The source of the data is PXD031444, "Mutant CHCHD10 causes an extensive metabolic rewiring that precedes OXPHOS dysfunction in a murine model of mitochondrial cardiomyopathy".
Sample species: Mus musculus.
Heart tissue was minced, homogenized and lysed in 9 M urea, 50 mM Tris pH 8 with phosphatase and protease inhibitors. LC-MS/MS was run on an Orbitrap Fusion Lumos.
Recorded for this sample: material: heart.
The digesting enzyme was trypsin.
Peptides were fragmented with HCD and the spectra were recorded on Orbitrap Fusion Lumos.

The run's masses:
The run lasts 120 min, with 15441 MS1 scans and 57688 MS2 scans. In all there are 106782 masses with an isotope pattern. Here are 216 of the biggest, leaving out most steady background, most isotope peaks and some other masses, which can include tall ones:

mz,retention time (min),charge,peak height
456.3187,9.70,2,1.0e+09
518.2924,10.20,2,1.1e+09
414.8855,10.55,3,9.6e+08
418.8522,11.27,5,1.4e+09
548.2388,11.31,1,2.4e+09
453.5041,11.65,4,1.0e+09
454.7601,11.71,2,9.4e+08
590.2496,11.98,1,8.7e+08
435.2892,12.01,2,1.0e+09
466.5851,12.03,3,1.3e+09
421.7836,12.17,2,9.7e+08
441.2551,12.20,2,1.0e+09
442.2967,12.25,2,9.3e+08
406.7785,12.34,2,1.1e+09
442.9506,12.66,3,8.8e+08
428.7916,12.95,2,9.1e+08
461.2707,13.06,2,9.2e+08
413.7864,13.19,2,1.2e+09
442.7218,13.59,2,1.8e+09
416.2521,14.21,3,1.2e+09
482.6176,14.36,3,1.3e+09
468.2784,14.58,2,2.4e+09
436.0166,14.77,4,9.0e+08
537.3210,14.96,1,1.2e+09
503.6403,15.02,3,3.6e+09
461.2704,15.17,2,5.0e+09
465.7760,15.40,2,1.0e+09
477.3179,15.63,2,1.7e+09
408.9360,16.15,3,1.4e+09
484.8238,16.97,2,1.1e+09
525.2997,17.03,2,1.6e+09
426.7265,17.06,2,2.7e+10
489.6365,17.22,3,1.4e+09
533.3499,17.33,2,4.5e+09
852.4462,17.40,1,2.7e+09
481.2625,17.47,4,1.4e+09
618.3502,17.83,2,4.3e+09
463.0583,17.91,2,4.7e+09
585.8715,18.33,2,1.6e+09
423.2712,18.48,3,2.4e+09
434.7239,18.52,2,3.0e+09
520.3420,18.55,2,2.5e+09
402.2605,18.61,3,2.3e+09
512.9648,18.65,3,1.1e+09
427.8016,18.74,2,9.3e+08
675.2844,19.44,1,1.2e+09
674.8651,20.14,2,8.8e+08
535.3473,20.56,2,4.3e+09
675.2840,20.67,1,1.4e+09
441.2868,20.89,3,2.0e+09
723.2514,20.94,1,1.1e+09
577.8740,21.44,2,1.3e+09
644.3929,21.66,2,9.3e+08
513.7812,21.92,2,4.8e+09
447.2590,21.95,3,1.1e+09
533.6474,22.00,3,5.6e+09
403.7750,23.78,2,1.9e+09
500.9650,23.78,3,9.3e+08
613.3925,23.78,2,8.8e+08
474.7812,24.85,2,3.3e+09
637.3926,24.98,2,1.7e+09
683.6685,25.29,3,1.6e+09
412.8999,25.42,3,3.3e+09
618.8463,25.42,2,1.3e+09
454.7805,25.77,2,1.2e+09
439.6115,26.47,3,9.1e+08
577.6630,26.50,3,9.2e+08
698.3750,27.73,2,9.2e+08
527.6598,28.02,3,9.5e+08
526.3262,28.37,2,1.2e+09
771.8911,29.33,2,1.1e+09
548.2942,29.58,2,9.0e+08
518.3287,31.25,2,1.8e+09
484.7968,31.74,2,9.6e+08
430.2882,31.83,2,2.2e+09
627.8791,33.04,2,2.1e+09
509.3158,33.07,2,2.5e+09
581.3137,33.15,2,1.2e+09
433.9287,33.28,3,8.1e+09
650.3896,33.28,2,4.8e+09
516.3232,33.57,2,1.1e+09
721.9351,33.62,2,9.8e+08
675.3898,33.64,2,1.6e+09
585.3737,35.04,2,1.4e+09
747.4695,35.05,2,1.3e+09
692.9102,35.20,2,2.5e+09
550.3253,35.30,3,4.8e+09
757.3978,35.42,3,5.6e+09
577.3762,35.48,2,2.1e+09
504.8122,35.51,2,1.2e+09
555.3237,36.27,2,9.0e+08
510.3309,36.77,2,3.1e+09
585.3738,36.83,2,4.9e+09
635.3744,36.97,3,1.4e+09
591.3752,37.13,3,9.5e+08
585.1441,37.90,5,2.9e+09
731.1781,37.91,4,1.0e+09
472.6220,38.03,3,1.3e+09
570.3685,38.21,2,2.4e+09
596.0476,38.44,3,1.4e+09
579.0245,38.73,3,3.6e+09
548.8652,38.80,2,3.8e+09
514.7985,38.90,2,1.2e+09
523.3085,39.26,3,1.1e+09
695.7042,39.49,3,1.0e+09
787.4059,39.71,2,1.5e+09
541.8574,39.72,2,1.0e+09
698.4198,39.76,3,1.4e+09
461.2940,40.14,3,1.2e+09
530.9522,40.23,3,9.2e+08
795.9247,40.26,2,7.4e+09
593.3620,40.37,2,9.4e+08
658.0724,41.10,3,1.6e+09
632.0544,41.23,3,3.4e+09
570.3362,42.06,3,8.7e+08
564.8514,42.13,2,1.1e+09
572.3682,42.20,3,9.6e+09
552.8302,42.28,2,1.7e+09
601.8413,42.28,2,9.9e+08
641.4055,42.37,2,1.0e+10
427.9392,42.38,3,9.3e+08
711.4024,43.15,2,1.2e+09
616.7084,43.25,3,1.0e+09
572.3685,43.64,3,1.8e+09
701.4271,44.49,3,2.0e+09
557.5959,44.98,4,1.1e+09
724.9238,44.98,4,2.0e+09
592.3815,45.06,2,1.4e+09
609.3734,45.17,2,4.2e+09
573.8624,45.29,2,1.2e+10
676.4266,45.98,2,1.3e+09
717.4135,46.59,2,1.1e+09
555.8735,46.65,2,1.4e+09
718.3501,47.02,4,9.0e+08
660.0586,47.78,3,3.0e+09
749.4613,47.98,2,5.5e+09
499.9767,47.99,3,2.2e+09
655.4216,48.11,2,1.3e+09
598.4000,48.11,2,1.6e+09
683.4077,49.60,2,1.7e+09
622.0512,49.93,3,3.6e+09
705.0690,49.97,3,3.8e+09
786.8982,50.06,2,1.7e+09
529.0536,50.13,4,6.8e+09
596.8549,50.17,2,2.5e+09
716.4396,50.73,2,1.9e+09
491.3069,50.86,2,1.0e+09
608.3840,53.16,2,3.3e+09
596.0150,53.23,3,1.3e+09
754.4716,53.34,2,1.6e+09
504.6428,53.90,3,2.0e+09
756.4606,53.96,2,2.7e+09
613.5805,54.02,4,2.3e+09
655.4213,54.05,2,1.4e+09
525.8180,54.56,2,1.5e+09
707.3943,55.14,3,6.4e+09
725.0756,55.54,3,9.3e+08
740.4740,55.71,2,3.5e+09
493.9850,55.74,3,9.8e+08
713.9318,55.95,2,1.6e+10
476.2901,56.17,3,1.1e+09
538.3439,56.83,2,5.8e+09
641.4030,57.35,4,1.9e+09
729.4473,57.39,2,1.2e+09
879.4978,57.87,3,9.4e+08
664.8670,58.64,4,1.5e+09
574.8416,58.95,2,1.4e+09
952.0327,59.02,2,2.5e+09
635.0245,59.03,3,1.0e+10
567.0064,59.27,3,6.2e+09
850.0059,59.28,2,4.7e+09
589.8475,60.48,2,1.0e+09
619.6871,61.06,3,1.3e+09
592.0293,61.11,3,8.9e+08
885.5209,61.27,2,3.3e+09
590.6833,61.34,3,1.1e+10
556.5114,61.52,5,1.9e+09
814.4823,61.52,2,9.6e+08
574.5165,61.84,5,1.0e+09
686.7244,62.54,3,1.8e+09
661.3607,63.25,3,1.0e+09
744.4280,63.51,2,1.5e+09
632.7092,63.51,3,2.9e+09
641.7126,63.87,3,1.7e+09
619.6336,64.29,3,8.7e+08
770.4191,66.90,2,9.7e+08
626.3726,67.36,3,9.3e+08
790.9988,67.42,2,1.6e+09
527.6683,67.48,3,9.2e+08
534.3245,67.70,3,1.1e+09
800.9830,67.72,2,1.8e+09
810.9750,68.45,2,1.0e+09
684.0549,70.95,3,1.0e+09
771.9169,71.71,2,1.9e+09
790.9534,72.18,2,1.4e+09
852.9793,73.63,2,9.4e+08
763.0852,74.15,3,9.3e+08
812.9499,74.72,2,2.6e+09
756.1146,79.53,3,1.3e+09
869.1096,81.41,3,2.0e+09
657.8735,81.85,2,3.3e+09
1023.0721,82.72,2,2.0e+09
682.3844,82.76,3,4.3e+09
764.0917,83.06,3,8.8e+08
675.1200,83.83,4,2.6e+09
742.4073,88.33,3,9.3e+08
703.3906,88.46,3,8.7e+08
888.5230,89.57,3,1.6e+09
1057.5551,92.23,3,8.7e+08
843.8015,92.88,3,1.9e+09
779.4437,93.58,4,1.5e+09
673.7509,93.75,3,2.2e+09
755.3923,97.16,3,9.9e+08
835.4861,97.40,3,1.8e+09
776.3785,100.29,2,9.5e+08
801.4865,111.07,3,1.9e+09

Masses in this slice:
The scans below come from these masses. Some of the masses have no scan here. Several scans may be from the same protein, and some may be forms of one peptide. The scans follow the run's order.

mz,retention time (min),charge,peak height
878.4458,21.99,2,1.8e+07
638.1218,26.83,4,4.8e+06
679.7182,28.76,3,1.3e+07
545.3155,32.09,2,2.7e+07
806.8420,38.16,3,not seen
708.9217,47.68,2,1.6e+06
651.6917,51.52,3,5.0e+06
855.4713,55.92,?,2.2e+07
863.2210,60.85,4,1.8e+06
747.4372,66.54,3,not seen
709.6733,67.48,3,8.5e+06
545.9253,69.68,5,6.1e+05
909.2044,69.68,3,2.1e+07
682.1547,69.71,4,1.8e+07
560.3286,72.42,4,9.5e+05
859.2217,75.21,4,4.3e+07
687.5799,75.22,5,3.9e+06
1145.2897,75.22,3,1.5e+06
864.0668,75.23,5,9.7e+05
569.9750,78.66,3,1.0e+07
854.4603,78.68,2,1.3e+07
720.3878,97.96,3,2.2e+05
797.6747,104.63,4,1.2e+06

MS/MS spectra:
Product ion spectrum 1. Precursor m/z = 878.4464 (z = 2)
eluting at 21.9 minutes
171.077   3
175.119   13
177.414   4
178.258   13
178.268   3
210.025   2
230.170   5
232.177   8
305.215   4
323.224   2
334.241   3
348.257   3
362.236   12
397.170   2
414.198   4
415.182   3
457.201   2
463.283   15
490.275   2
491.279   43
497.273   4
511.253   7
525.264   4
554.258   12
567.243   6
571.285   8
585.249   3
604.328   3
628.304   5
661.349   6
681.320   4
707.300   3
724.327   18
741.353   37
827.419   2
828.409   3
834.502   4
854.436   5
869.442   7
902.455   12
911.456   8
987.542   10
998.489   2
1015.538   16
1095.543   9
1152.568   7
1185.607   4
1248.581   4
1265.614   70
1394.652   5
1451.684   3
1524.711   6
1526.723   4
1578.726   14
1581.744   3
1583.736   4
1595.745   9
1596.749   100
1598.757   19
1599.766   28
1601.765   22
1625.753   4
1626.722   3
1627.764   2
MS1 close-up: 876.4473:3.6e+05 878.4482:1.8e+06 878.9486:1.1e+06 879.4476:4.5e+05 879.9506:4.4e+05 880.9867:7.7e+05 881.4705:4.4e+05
What each peak is:
mz,ion
175.119,y1
571.285,y5
628.304,y6
741.353,y7
854.436,y8
911.456,y9
998.489,y10
1095.543,y11
1152.568,y12
1265.614,y13
1394.652,y14
362.236,b1
491.279,b2
604.328,b3
661.349,b4
902.455,b7
1015.538,b8
1185.607,b10
457.201,y4-NH3
554.258,y5-NH3
724.327,y7-NH3
1248.581,y13-NH3
827.419,b6-H2O
334.241,a1
463.283,a2
987.542,a8
869.442,prec-H2O²⁺
171.077,int(P[Oxidation]G)
397.170,int(EP[Oxidation]GP)
525.264,int(P[Oxidation]GPSGL)
567.243,int(P[Oxidation]GPP[Oxidation]GE)
305.215,whole tag
Assignment: [TMTpro]-GEP[Oxidation]GPSGLP[Oxidation]GPP[Oxidation]GER, 75%; else other, 25%
From: Collagen alpha-1(I) chain (Col1a1, P11087), if the peptide is right

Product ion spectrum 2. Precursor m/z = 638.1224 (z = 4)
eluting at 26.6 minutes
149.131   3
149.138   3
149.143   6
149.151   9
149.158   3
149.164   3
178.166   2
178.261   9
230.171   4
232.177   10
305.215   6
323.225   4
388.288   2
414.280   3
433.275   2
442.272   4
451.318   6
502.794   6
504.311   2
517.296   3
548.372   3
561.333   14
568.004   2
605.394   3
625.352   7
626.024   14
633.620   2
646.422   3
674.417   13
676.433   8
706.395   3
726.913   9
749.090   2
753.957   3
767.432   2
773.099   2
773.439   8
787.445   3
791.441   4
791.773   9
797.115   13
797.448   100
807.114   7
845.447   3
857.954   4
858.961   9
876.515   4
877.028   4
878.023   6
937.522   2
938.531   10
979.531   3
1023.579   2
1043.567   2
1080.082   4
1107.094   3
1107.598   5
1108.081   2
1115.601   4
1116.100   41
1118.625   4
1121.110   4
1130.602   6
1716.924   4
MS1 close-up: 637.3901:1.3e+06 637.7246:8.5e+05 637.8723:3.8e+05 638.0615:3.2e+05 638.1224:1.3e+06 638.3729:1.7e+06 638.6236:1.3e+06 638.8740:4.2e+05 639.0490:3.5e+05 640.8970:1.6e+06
What each peak is:
mz,ion
451.318,y1
548.372,y2
605.394,y3
676.433,y4
502.794,y7²⁺
938.531,y13²⁺
626.024,y13³⁺
1023.579,y15²⁺
433.275,b2
504.311,b3
561.333,b4
674.417,b5
568.004,b12³⁺
937.522,b14²⁺
625.352,b14³⁺
646.422,a5
633.620,prec-H2O⁴⁺
305.215,whole tag
Assignment: [TMTpro]-GAAGLP[Oxidation]GPK[TMTpro]GDRGDAGPK[TMTpro], 65%; else other, 35%
From: Collagen alpha-1(I) chain (Col1a1, P11087), if the peptide is right

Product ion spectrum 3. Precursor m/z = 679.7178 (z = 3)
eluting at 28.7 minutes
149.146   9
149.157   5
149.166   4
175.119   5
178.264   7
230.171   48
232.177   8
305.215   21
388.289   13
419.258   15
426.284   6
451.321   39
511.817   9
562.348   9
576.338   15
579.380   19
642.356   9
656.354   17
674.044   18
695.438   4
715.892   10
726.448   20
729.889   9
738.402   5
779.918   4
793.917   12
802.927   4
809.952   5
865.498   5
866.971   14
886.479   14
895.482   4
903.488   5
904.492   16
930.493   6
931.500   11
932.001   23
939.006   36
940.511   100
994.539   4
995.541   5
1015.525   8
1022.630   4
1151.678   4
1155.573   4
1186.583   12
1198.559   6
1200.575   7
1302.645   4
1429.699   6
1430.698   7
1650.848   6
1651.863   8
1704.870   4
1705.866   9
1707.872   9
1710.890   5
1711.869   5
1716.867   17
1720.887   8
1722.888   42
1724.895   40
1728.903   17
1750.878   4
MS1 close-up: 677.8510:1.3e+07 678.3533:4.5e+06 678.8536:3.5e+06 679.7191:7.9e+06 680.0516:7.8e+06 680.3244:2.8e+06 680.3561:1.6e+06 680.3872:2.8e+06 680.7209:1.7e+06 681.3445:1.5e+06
What each peak is:
mz,ion
451.321,y1
579.380,y2
726.448,y3
886.479,y4
1015.525,y5
1186.583,y7
809.952,y8²⁺
419.258,b1
426.284,b2²⁺
1022.630,b4
511.817,b4²⁺
1151.678,b5
576.338,b5²⁺
656.354,b6²⁺
729.889,b7²⁺
793.917,b8²⁺
562.348,y2-NH3
674.044,prec-NH3³⁺
305.215,whole tag
Assignment: [TMTpro]-NK[TMTpro]GNEC[Carbamidomethyl]FQK[TMTpro], 99%
From: Stress-induced-phosphoprotein 1 (Stip1, Q60864)

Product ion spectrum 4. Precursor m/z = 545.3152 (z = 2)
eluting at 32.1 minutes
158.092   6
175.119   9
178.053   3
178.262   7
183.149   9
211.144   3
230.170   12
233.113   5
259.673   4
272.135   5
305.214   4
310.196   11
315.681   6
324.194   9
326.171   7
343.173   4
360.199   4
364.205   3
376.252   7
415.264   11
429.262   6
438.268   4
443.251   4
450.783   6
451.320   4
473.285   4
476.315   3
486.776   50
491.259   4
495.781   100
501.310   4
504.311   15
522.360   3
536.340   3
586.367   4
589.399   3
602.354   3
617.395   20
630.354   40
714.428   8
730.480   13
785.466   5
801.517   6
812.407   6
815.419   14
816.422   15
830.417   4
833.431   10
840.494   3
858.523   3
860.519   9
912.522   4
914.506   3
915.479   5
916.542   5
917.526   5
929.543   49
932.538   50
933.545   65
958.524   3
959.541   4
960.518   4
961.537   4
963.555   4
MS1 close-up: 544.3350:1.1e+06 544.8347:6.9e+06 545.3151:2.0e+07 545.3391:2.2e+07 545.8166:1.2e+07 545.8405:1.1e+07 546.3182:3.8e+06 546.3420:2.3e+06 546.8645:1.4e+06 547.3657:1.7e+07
What each peak is:
mz,ion
233.113,y2
443.251,y4
429.262,b5²⁺
486.776,b6²⁺
501.310,b2-NH3
630.354,b3-NH3
364.205,b4-NH3²⁺
840.494,b5-NH3
305.214,whole tag
Assignment: [TMTpro]-GREPIDV, 95%
From: Ragulator complex protein LAMTOR4 (Lamtor4, Q8CF66)
Probably co-isolated: [TMTpro]-AQILAGGR/2 at m/z 545.34, with y1 175.119, y4 360.199, y5 473.285, b2 504.311, y6 586.367, b3 617.395, y7 714.428, b4 730.480, b5 801.517

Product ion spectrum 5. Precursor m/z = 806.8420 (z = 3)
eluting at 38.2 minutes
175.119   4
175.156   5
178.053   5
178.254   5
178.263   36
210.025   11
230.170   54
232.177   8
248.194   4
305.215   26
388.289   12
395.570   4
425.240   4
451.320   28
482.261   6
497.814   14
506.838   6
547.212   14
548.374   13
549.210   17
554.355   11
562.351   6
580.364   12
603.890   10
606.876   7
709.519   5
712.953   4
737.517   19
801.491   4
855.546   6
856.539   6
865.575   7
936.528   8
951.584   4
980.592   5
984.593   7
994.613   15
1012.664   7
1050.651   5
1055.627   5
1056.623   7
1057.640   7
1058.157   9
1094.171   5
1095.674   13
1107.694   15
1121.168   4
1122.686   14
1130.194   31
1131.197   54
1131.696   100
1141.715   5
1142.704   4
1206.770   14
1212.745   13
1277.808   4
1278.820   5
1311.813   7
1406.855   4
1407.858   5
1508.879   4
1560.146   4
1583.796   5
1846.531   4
What each peak is:
mz,ion
451.320,y1
580.364,y2
1012.664,y3
506.838,y3²⁺
1141.715,y4
1212.745,y5
606.876,y5²⁺
1311.813,y6
712.953,y7²⁺
737.517,b1
865.575,b2
994.613,b3
497.814,b3²⁺
1107.694,b4
554.355,b4²⁺
1206.770,b5
603.890,b5²⁺
1277.808,b6
1406.855,b7
984.593,b9²⁺
562.351,y2-H2O
709.519,a1
305.215,whole tag
1278.820,b6 isotope
1407.858,b7 isotope
Assignment: [TMTpro]-K[TMTpro]QEIVAEK[TMTpro]EK[TMTpro], 99%
From: Coronin-1C (Coro1c, Q9WUM4)

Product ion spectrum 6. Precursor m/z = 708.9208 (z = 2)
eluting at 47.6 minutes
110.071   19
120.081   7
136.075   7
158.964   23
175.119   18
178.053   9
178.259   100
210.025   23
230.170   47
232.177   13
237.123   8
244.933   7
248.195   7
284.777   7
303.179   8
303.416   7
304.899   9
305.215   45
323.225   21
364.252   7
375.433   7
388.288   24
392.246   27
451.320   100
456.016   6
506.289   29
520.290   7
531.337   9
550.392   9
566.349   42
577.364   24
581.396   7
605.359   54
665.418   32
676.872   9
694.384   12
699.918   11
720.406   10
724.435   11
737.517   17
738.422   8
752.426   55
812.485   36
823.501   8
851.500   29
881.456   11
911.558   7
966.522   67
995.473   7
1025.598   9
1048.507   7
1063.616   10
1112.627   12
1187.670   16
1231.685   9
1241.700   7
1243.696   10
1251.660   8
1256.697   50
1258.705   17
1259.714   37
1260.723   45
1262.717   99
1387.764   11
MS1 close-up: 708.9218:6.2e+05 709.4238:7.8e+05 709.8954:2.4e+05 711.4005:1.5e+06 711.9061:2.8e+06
What each peak is:
mz,ion
451.320,y1
566.349,y2
665.418,y3
812.485,y4
911.558,y5
1025.598,y6
392.246,b1
506.289,b2
605.359,b3
752.426,b4
851.500,b5
966.522,b6
364.252,a1
577.364,a3
724.435,a4
823.501,a5
699.918,prec-H2O²⁺
120.081,imm. F
305.215,whole tag
Assignment: [TMTpro]-SNVFVDK[TMTpro], 99%
From: Myeloid leukemia factor 1 (Mlf1, Q8JZS2)

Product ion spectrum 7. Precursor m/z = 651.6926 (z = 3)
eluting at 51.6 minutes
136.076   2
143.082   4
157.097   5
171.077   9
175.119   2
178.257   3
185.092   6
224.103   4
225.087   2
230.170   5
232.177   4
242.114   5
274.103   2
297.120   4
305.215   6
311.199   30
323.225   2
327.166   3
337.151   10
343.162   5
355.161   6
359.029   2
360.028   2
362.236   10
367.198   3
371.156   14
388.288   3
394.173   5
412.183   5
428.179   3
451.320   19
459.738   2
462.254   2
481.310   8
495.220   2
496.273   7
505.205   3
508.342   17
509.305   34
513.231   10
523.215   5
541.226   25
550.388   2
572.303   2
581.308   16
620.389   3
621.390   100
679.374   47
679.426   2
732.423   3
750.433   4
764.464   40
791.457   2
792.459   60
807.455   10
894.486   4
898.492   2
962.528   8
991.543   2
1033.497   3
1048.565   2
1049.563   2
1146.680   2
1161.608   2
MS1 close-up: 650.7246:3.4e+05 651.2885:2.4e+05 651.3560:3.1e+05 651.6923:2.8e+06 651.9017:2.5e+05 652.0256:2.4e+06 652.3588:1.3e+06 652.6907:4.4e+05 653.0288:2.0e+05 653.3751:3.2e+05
What each peak is:
mz,ion
451.320,y1
508.342,y2
621.390,y3
311.199,y3²⁺
750.433,y4
807.455,y5
894.486,y6
991.543,y7
496.273,y7²⁺
1048.565,y8
1161.608,y9
581.308,y9²⁺
362.236,b1
509.305,b2
679.374,b4
792.459,b5
962.528,b7
732.423,y4-H2O
572.303,y9-H2O²⁺
481.310,a2
764.464,a5
143.082,int(P[Oxidation]G-CO)
157.097,int(PS-CO)
171.077,int(P[Oxidation]G)
185.092,int(PS)
224.103,int(GPS-H2O)
242.114,int(GPS)
274.103,int(SGE)
355.161,int(P[Oxidation]GPS)
371.156,int(PSGE)
412.183,int(P[Oxidation]GPSG)
541.226,int(P[Oxidation]GPSGE)
305.215,whole tag
1049.563,y8 isotope
Assignment: [TMTpro]-GFP[Oxidation]GLP[Oxidation]GPSGEP[Oxidation]GK[TMTpro], 75%; else other, 25%
From: Collagen alpha-1(I) chain (Col1a1, P11087) (or a close relative), if the peptide is right

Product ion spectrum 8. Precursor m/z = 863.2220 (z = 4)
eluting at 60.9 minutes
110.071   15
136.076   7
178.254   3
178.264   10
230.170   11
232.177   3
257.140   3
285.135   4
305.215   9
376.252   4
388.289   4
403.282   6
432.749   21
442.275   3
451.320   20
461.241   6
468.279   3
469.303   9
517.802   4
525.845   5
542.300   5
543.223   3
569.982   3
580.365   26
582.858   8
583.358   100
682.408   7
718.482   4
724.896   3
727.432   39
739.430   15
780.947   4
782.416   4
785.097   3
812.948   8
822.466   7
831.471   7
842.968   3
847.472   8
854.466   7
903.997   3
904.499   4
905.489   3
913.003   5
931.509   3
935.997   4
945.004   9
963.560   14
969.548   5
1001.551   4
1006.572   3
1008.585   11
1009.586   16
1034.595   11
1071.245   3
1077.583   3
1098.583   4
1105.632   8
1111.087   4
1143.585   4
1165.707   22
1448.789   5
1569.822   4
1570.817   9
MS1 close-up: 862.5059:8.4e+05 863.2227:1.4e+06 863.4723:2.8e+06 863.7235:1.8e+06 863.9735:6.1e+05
What each peak is:
mz,ion
451.320,y1
580.365,y2
727.432,y3
432.749,y4²⁺
963.560,y5
1034.595,y6
517.802,y6²⁺
1105.632,y7
1448.789,y10
724.896,y10²⁺
376.252,b1
469.303,b3²⁺
525.845,b4²⁺
1165.707,b5
583.358,b5²⁺
682.408,b7²⁺
739.430,b8²⁺
812.948,b9²⁺
945.004,b11²⁺
1001.551,b12²⁺
847.472,y4-NH3
854.466,b10-H2O²⁺
935.997,b11-H2O²⁺
257.140,int(HF-CO)
285.135,int(HF)
110.071,imm. H
136.076,imm. Y
305.215,whole tag
Assignment: [TMTpro]-AK[TMTpro]ELDPTNM[Oxidation]TYITNQAAVHFEK[TMTpro], 99%
From: Stress-induced-phosphoprotein 1 (Stip1, Q60864)

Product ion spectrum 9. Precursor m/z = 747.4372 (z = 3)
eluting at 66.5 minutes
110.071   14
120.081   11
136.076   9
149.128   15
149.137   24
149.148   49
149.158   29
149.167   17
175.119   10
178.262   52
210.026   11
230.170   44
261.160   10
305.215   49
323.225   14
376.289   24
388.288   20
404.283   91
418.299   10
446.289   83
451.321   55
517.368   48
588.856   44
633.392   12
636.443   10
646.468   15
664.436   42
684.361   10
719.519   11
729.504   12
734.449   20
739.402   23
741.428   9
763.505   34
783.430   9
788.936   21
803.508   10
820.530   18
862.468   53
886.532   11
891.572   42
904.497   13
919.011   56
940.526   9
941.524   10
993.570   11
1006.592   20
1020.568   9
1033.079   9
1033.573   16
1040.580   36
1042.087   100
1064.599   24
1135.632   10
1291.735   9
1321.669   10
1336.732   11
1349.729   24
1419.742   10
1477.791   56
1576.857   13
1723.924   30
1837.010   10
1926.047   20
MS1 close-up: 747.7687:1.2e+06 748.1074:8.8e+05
What each peak is:
mz,ion
451.321,y1
891.572,y6
446.289,y6²⁺
1006.592,y7
588.856,y9²⁺
1291.735,y10
739.402,y12²⁺
1576.857,y13
788.936,y13²⁺
1723.924,y14
862.468,y14²⁺
1837.010,y15
919.011,y15²⁺
404.283,b1
517.368,b2
664.436,b3
763.505,b4
820.530,b5
1064.599,b7
1135.632,b8
1349.729,b10
1477.791,b12
803.508,y5-NH3
376.289,a1
636.443,a3
741.428,prec-H2O³⁺
261.160,int(IF)
120.081,imm. F
305.215,whole tag
Assignment: [TMTpro]-VIFVGEDAVDAGGVRK[TMTpro], 99%
From: Probable E3 ubiquitin-protein ligase HERC4 (Herc4, Q6PAV2)

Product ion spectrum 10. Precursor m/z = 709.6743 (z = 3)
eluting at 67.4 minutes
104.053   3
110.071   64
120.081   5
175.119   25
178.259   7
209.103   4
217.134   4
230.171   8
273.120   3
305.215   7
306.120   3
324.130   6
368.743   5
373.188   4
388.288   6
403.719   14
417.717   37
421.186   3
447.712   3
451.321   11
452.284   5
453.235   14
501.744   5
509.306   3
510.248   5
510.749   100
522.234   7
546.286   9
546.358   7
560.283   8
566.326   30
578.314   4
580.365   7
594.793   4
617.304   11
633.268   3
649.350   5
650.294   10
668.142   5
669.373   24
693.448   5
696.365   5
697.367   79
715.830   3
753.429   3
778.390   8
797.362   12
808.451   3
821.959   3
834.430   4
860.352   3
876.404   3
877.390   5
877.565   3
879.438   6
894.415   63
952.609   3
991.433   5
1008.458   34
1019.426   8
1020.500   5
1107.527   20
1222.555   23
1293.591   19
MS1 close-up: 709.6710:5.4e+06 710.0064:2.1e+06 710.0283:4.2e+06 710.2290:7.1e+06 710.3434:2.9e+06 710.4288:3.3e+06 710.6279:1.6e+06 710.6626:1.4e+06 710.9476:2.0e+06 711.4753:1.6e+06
What each peak is:
mz,ion
175.119,y1
421.186,y3
522.234,y4
650.294,y5
797.362,y6
894.415,y7
447.712,y7²⁺
1008.458,y8
1107.527,y9
1222.555,y10
1293.591,y11
715.830,y12²⁺
452.284,b1
509.306,b2
566.326,b3
697.367,b4
834.430,b5
417.717,b5²⁺
453.235,b6²⁺
1020.500,b7
510.749,b7²⁺
560.283,b8²⁺
617.304,b9²⁺
273.120,y2-NH3
633.268,y5-NH3
876.404,y7-H2O
877.390,y7-NH3
991.433,y8-NH3
501.744,b7-H2O²⁺
669.373,a4
209.103,int(HA)
324.130,int(HAD)
373.188,int(PFQ)
104.053,imm. M
110.071,imm. H
120.081,imm. F
305.215,whole tag
Assignment: [TMTpro]-FGGMHADVNPFQTMDR, 99%
From: Myeloid leukemia factor 1 (Mlf1, Q8JZS2)
Probably co-isolated: [TMTpro]-SGEAETPPK[TMTpro]HPGVLK[TMTpro]VEAILEK[TMTpro]/5 at m/z 710.03, with y1 451.321, b3 578.314, y2 580.365, b4 649.350, y3 693.448, b5 778.390, y5 877.565, b6 879.438

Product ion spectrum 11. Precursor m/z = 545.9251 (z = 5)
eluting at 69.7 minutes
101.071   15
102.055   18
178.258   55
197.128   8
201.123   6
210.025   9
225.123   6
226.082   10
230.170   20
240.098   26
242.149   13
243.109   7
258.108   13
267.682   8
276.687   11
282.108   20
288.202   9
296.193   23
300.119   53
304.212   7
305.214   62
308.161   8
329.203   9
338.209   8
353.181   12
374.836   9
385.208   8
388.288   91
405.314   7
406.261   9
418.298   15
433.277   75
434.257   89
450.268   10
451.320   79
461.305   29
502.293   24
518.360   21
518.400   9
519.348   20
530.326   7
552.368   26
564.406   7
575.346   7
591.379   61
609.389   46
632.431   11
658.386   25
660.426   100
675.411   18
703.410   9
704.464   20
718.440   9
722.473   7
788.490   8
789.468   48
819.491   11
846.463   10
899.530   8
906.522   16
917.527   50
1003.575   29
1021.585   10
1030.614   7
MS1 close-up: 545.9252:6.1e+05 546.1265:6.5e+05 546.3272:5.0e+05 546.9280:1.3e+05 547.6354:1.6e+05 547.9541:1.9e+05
What each peak is:
mz,ion
451.320,y1
552.368,y2
276.687,y2²⁺
609.389,y3
722.473,y4
1021.585,y7
434.257,b1
660.426,b3
789.468,b4
917.527,b5
1030.614,b6
267.682,y2-H2O²⁺
591.379,y3-H2O
296.193,y3-H2O²⁺
704.464,y4-H2O
819.491,y5-H2O
906.522,y6-H2O
1003.575,y7-H2O
502.293,y7-H2O²⁺
718.440,y8-H2O²⁺
406.261,a1
519.348,a2
632.431,a3
240.098,int(EQ-H2O)
242.149,int(QL)
243.109,int(QN)
258.108,int(EQ)
282.108,int(PSD-H2O)
300.119,int(PSD)
675.411,int(QNK[TMTpro])
788.490,int(LQNK[TMTpro])
101.071,imm. Q
102.055,imm. E
305.214,whole tag
Assignment: [TMTpro]-ELIEQLQNK[TMTpro]PSDLGTK[TMTpro], 99%
From: Stress-induced-phosphoprotein 1 (Stip1, Q60864)

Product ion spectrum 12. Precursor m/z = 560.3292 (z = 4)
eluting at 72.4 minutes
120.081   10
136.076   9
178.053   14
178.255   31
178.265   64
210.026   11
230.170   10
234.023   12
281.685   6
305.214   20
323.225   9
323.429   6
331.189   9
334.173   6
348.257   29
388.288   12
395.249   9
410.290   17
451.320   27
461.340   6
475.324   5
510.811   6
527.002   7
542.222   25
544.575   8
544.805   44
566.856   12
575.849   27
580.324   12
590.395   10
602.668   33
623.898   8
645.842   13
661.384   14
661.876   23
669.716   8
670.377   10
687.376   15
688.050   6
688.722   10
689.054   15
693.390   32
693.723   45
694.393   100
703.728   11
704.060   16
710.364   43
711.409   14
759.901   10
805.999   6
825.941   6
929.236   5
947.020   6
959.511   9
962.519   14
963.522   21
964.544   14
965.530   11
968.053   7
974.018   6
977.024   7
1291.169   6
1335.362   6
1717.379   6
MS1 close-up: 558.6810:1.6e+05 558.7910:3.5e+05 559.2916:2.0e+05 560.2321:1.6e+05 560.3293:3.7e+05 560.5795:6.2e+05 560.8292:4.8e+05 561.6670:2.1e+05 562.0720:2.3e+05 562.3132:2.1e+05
What each peak is:
mz,ion
451.320,y1
410.290,y4²⁺
575.849,y7²⁺
661.876,y9²⁺
711.409,y10²⁺
544.805,b7²⁺
580.324,b8²⁺
645.842,b9²⁺
710.364,b10²⁺
759.901,b11²⁺
590.395,y2-NH3
687.376,b3-NH3
305.214,whole tag
Assignment: [TMTpro]-RENIVGDAMEVLRK[TMTpro], 99%
From: Probable E3 ubiquitin-protein ligase HERC4 (Herc4, Q6PAV2)

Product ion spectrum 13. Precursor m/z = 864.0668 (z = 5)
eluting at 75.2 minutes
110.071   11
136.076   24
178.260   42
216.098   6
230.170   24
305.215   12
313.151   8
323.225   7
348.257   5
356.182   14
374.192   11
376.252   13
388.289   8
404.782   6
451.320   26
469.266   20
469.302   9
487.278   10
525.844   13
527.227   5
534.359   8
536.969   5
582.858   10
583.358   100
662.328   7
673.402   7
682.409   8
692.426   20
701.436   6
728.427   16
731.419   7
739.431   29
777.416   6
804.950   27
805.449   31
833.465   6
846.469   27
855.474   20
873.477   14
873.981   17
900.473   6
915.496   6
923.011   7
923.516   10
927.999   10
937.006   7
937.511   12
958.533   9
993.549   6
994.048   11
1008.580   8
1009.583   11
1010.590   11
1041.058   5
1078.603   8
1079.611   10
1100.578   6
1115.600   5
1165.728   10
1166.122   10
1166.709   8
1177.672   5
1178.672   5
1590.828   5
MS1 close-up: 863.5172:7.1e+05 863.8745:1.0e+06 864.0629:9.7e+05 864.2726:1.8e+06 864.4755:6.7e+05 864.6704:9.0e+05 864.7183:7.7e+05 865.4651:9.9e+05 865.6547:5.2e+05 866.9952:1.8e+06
Against scan 8, the neutral mass is about 866.44 Da heavier. Shared peaks include scan 8's b1, b3²⁺, b4²⁺, b5²⁺, b7²⁺, b8²⁺ and y1.
What each peak is:
mz,ion
451.320,y1
728.427,y3
900.473,y5
731.419,y7²⁺
536.969,y8³⁺
873.477,y9²⁺
923.011,y10²⁺
958.533,y11²⁺
994.048,y12²⁺
1115.600,y14²⁺
1166.122,y15²⁺
376.252,b1
404.782,b2²⁺
469.302,b3²⁺
525.844,b4²⁺
583.358,b5²⁺
682.409,b7²⁺
739.431,b8²⁺
804.950,b9²⁺
855.474,b10²⁺
937.006,b11²⁺
993.549,b12²⁺
673.402,b7-H2O²⁺
846.469,b10-H2O²⁺
927.999,b11-H2O²⁺
348.257,a1
216.098,int(TN)
313.151,int(PTN)
110.071,imm. H
136.076,imm. Y
305.215,whole tag
805.449,b9²⁺ isotope
873.981,y9²⁺ isotope
923.516,y10²⁺ isotope
937.511,b11²⁺ isotope
Assignment: [TMTpro]-AK[TMTpro]ELDPTNMTYITN[Deamidated]QAAVHFEK[TMTpro]GDYNK[TMTpro], 65%; else [TMTpro]-AK[TMTpro]ELDPTNMTYITNQ[Deamidated]AAVHFEK[TMTpro]GDYNK[TMTpro], 25%
From: Stress-induced-phosphoprotein 1 (Stip1, Q60864)

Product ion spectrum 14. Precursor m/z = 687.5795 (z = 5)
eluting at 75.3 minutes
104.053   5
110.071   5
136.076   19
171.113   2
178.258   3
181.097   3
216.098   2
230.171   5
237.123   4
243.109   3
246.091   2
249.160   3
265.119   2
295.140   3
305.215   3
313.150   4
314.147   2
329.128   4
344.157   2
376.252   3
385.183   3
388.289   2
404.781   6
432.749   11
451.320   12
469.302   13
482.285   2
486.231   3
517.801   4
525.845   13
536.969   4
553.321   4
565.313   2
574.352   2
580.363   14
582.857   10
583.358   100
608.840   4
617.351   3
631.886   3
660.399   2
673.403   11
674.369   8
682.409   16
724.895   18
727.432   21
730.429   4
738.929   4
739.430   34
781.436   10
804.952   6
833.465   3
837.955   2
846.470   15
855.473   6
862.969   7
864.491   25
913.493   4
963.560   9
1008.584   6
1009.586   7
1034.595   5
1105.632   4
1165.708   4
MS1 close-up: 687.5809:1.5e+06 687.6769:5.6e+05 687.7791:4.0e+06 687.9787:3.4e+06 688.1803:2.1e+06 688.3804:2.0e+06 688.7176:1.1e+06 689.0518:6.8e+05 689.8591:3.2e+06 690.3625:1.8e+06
Against scan 8, the neutral mass is about 16.00 Da lighter. Shared peaks include scan 8's y2, y3, y4²⁺, y5, y6, y6²⁺, y7 and y10²⁺. Moved by the same mass, divided by the ion's charge: that scan's b9²⁺ to 804.952.
What each peak is:
mz,ion
451.320,y1
580.363,y2
727.432,y3
864.491,y4
432.749,y4²⁺
963.560,y5
482.285,y5²⁺
1034.595,y6
517.801,y6²⁺
1105.632,y7
553.321,y7²⁺
617.351,y8²⁺
674.369,y9²⁺
724.895,y10²⁺
781.436,y11²⁺
862.969,y12²⁺
913.493,y13²⁺
376.252,b1
404.781,b2²⁺
469.302,b3²⁺
525.845,b4²⁺
1165.708,b5
583.358,b5²⁺
631.886,b6²⁺
682.409,b7²⁺
739.430,b8²⁺
804.952,b9²⁺
855.473,b10²⁺
608.840,y8-NH3²⁺
574.352,b5-H2O²⁺
673.403,b7-H2O²⁺
730.429,b8-H2O²⁺
171.113,int(AV)
216.098,int(TN)
237.123,int(TY-CO)
243.109,int(NQ)
246.091,int(NM)
265.119,int(TY)
295.140,int(PTN-H2O)
313.150,int(PTN)
314.147,int(NQA)
344.157,int(TNQ)
385.183,int(NQAA)
104.053,imm. M
110.071,imm. H
136.076,imm. Y
305.215,whole tag
Assignment: [TMTpro]-AK[TMTpro]ELDPTNMTYITNQAAVHFEK[TMTpro], 99%
From: Stress-induced-phosphoprotein 1 (Stip1, Q60864)

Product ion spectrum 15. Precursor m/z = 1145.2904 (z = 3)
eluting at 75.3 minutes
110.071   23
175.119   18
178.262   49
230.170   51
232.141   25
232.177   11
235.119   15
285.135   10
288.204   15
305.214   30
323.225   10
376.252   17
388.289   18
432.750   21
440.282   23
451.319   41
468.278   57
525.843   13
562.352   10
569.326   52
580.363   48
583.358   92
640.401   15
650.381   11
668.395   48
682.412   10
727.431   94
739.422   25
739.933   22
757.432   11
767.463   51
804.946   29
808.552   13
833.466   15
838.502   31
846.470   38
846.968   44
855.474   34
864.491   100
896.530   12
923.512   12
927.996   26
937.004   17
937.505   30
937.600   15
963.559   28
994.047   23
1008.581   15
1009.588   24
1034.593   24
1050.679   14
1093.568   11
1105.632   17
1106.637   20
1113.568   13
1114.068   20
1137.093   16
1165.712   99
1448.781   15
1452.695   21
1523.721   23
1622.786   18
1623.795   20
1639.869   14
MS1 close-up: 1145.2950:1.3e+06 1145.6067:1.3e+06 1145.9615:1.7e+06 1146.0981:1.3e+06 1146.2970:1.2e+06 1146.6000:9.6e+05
The same neutral mass as scan 14, in a different charge state and at about the same time. The peaks in common include that scan's y1, y2, y3, y4, y4²⁺, y5, y6 and y7.
What each peak is:
mz,ion
451.319,y1
580.363,y2
727.431,y3
864.491,y4
432.750,y4²⁺
963.559,y5
1034.593,y6
1105.632,y7
1448.781,y10
376.252,b1
808.552,b2
937.600,b3
1050.679,b4
525.843,b4²⁺
1165.712,b5
583.358,b5²⁺
682.412,b7²⁺
739.422,b8²⁺
804.946,b9²⁺
855.474,b10²⁺
937.004,b11²⁺
562.352,y2-H2O
846.470,y4-H2O
846.968,b10-NH3²⁺
927.996,b11-H2O²⁺
285.135,int(HF)
110.071,imm. H
305.214,whole tag
937.505,b11²⁺ isotope
1106.637,y7 isotope
Assignment: [TMTpro]-AK[TMTpro]ELDPTNMTYITNQAAVHFEK[TMTpro], 99%
From: Stress-induced-phosphoprotein 1 (Stip1, Q60864)
Probably co-isolated: [TMTpro]-YTVVAGGNMSTANLFVEGR/2 at m/z 1145.60, with y1 175.119, y2 232.141, b2 569.326, b3 668.395, b4 767.463, b5 838.502, y10 1093.568, y14 1452.695, y15 1523.721, y16 1622.786

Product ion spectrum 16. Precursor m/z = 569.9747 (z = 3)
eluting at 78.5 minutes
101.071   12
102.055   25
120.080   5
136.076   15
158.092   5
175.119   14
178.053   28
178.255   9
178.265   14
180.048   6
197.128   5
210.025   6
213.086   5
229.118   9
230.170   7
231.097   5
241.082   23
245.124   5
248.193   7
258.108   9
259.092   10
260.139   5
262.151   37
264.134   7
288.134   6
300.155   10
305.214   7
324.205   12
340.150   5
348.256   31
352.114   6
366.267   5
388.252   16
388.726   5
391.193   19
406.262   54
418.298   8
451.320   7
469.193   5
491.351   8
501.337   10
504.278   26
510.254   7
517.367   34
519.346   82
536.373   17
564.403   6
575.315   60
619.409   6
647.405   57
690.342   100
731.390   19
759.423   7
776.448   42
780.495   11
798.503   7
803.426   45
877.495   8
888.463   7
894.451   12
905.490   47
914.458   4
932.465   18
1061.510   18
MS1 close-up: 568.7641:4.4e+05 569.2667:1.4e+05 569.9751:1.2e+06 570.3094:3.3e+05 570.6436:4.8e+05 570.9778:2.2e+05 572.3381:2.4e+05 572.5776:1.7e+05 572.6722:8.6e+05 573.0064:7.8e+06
What each peak is:
mz,ion
175.119,y1
262.151,y2
391.193,y3
504.278,y4
575.315,y5
690.342,y6
803.426,y7
932.465,y8
1061.510,y9
406.262,b1
519.346,b2
647.405,b3
776.448,b4
905.490,b5
158.092,y1-NH3
245.124,y2-NH3
914.458,y8-H2O
501.337,b2-H2O
759.423,b4-NH3
888.463,b5-NH3
491.351,a2
619.409,a3
877.495,a5
229.118,int(ID)
231.097,int(EE-CO)
241.082,int(EE-H2O)
258.108,int(QE)
259.092,int(EE)
300.155,int(IDA)
101.071,imm. Q
102.055,imm. E
305.214,whole tag
Assignment: [TMTpro]-TLQEEIDALESR, 99%
From: Prefoldin subunit 4 (Pfdn4, Q3UWL8)

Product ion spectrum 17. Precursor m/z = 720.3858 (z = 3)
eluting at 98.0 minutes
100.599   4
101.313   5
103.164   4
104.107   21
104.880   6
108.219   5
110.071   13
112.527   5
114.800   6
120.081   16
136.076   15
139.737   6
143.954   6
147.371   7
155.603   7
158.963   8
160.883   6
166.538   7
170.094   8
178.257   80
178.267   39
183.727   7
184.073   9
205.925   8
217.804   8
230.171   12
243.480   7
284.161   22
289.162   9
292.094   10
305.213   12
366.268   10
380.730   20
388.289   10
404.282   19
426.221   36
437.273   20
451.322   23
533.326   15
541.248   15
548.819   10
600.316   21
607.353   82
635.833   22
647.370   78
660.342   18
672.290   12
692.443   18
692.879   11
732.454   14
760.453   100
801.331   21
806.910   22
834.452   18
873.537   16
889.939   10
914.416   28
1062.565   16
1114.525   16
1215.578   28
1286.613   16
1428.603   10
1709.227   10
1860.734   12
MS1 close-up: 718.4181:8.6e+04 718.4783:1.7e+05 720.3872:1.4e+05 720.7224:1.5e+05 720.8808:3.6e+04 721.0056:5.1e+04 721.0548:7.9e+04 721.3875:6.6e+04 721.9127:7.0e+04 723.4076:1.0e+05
What each peak is:
mz,ion
289.162,y2
426.221,y3
541.248,y4
672.290,y5
801.331,y6
914.416,y7
1114.525,y9
1215.578,y10
1286.613,y11
404.282,b1
533.326,b2
647.370,b3
760.453,b4
873.537,b5
732.454,a4
110.071,imm. H
305.213,whole tag
Assignment: [TMTpro]-VENLLATSLLEMDHNR, 99%
From: Rho GTPase-activating protein 5 (Arhgap5, P97393)

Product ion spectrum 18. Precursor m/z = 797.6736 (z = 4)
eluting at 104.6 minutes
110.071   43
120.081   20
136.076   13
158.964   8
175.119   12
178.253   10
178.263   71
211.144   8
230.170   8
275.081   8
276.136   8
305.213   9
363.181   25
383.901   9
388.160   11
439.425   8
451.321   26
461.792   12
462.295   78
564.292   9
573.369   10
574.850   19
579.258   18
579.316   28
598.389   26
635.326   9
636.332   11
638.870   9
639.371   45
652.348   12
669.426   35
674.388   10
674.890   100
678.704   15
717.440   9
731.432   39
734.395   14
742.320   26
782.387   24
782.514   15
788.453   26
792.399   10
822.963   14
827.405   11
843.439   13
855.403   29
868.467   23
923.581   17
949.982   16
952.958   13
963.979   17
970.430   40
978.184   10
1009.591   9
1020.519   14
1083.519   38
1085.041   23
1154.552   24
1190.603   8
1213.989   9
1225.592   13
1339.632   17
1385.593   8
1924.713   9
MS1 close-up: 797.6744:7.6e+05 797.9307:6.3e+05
What each peak is:
mz,ion
175.119,y1
363.181,y3
579.258,y5
742.320,y6
855.403,y7
970.430,y8
1083.519,y9
1154.552,y10
1225.592,y11
1339.632,y12
923.581,b3
462.295,b3²⁺
574.850,b5²⁺
639.371,b6²⁺
674.890,b7²⁺
731.432,b8²⁺
788.453,b9²⁺
868.467,b10²⁺
275.081,int(NC[Carbamidomethyl])
136.076,imm. Y
305.213,whole tag
Assignment: [TMTpro]-K[TMTpro]ADPQEAINC[Carbamidomethyl]LNAAIDIYTDMGR, 90%
From: Beta-soluble NSF attachment protein (Napb, P28663)

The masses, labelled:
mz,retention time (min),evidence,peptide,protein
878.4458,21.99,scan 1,[TMTpro]-GEP[Oxidation]GPSGLP[Oxidation]GPP[Oxidation]GER (uncertain),"Col1a1, if the peptide is right"
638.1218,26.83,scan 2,[TMTpro]-GAAGLP[Oxidation]GPK[TMTpro]GDRGDAGPK[TMTpro] (uncertain),"Col1a1, if the peptide is right"
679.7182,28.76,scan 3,[TMTpro]-NK[TMTpro]GNEC[Carbamidomethyl]FQK[TMTpro],Stip1
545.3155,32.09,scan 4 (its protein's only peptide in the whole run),[TMTpro]-GREPIDV,Lamtor4 (rests on one peptide)
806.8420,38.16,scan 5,[TMTpro]-K[TMTpro]QEIVAEK[TMTpro]EK[TMTpro],Coro1c
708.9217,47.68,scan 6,[TMTpro]-SNVFVDK[TMTpro],Mlf1
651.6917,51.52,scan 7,[TMTpro]-GFP[Oxidation]GLP[Oxidation]GPSGEP[Oxidation]GK[TMTpro] (uncertain),"Col1a1 (or a close relative), if the peptide is right"
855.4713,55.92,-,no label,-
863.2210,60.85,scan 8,[TMTpro]-AK[TMTpro]ELDPTNM[Oxidation]TYITNQAAVHFEK[TMTpro],Stip1
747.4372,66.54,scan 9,[TMTpro]-VIFVGEDAVDAGGVRK[TMTpro],Herc4
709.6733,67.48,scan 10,[TMTpro]-FGGMHADVNPFQTMDR,Mlf1
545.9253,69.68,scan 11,[TMTpro]-ELIEQLQNK[TMTpro]PSDLGTK[TMTpro],Stip1
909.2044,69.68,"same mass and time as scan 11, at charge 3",[TMTpro]-ELIEQLQNK[TMTpro]PSDLGTK[TMTpro],Stip1
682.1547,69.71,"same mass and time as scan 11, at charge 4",[TMTpro]-ELIEQLQNK[TMTpro]PSDLGTK[TMTpro],Stip1
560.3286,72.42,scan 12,[TMTpro]-RENIVGDAMEVLRK[TMTpro],Herc4
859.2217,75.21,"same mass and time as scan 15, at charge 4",[TMTpro]-AK[TMTpro]ELDPTNMTYITNQAAVHFEK[TMTpro],Stip1
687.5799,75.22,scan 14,[TMTpro]-AK[TMTpro]ELDPTNMTYITNQAAVHFEK[TMTpro],Stip1
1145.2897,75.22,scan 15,[TMTpro]-AK[TMTpro]ELDPTNMTYITNQAAVHFEK[TMTpro],Stip1
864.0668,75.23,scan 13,[TMTpro]-AK[TMTpro]ELDPTNMTYITN[Deamidated]QAAVHFEK[TMTpro]GDYNK[TMTpro] (uncertain),Stip1
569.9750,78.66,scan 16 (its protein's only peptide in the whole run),[TMTpro]-TLQEEIDALESR,Pfdn4 (rests on one peptide)
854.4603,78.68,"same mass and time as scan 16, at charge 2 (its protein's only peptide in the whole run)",[TMTpro]-TLQEEIDALESR,Pfdn4 (rests on one peptide)
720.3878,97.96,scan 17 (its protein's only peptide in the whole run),[TMTpro]-VENLLATSLLEMDHNR,Arhgap5 (rests on one peptide)
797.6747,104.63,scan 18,[TMTpro]-K[TMTpro]ADPQEAINC[Carbamidomethyl]LNAAIDIYTDMGR,Napb

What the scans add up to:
- Scans 3, 8, 11, 13, 14 and 15: 4 peptides of Stress-induced-phosphoprotein 1 (Stip1, Q60864). These scans cover residues 154-169, 251-277 and 365-373 of its 543 residues.
- Scans 6 and 10: 2 peptides of Myeloid leukemia factor 1 (Mlf1, Q8JZS2). These scans cover residues 77-92 and 263-269 of its 282 residues.
- Scans 9 and 12: 2 peptides of Probable E3 ubiquitin-protein ligase HERC4 (Herc4, Q6PAV2). These scans cover residues 715-728 and 740-755 of its 1057 residues.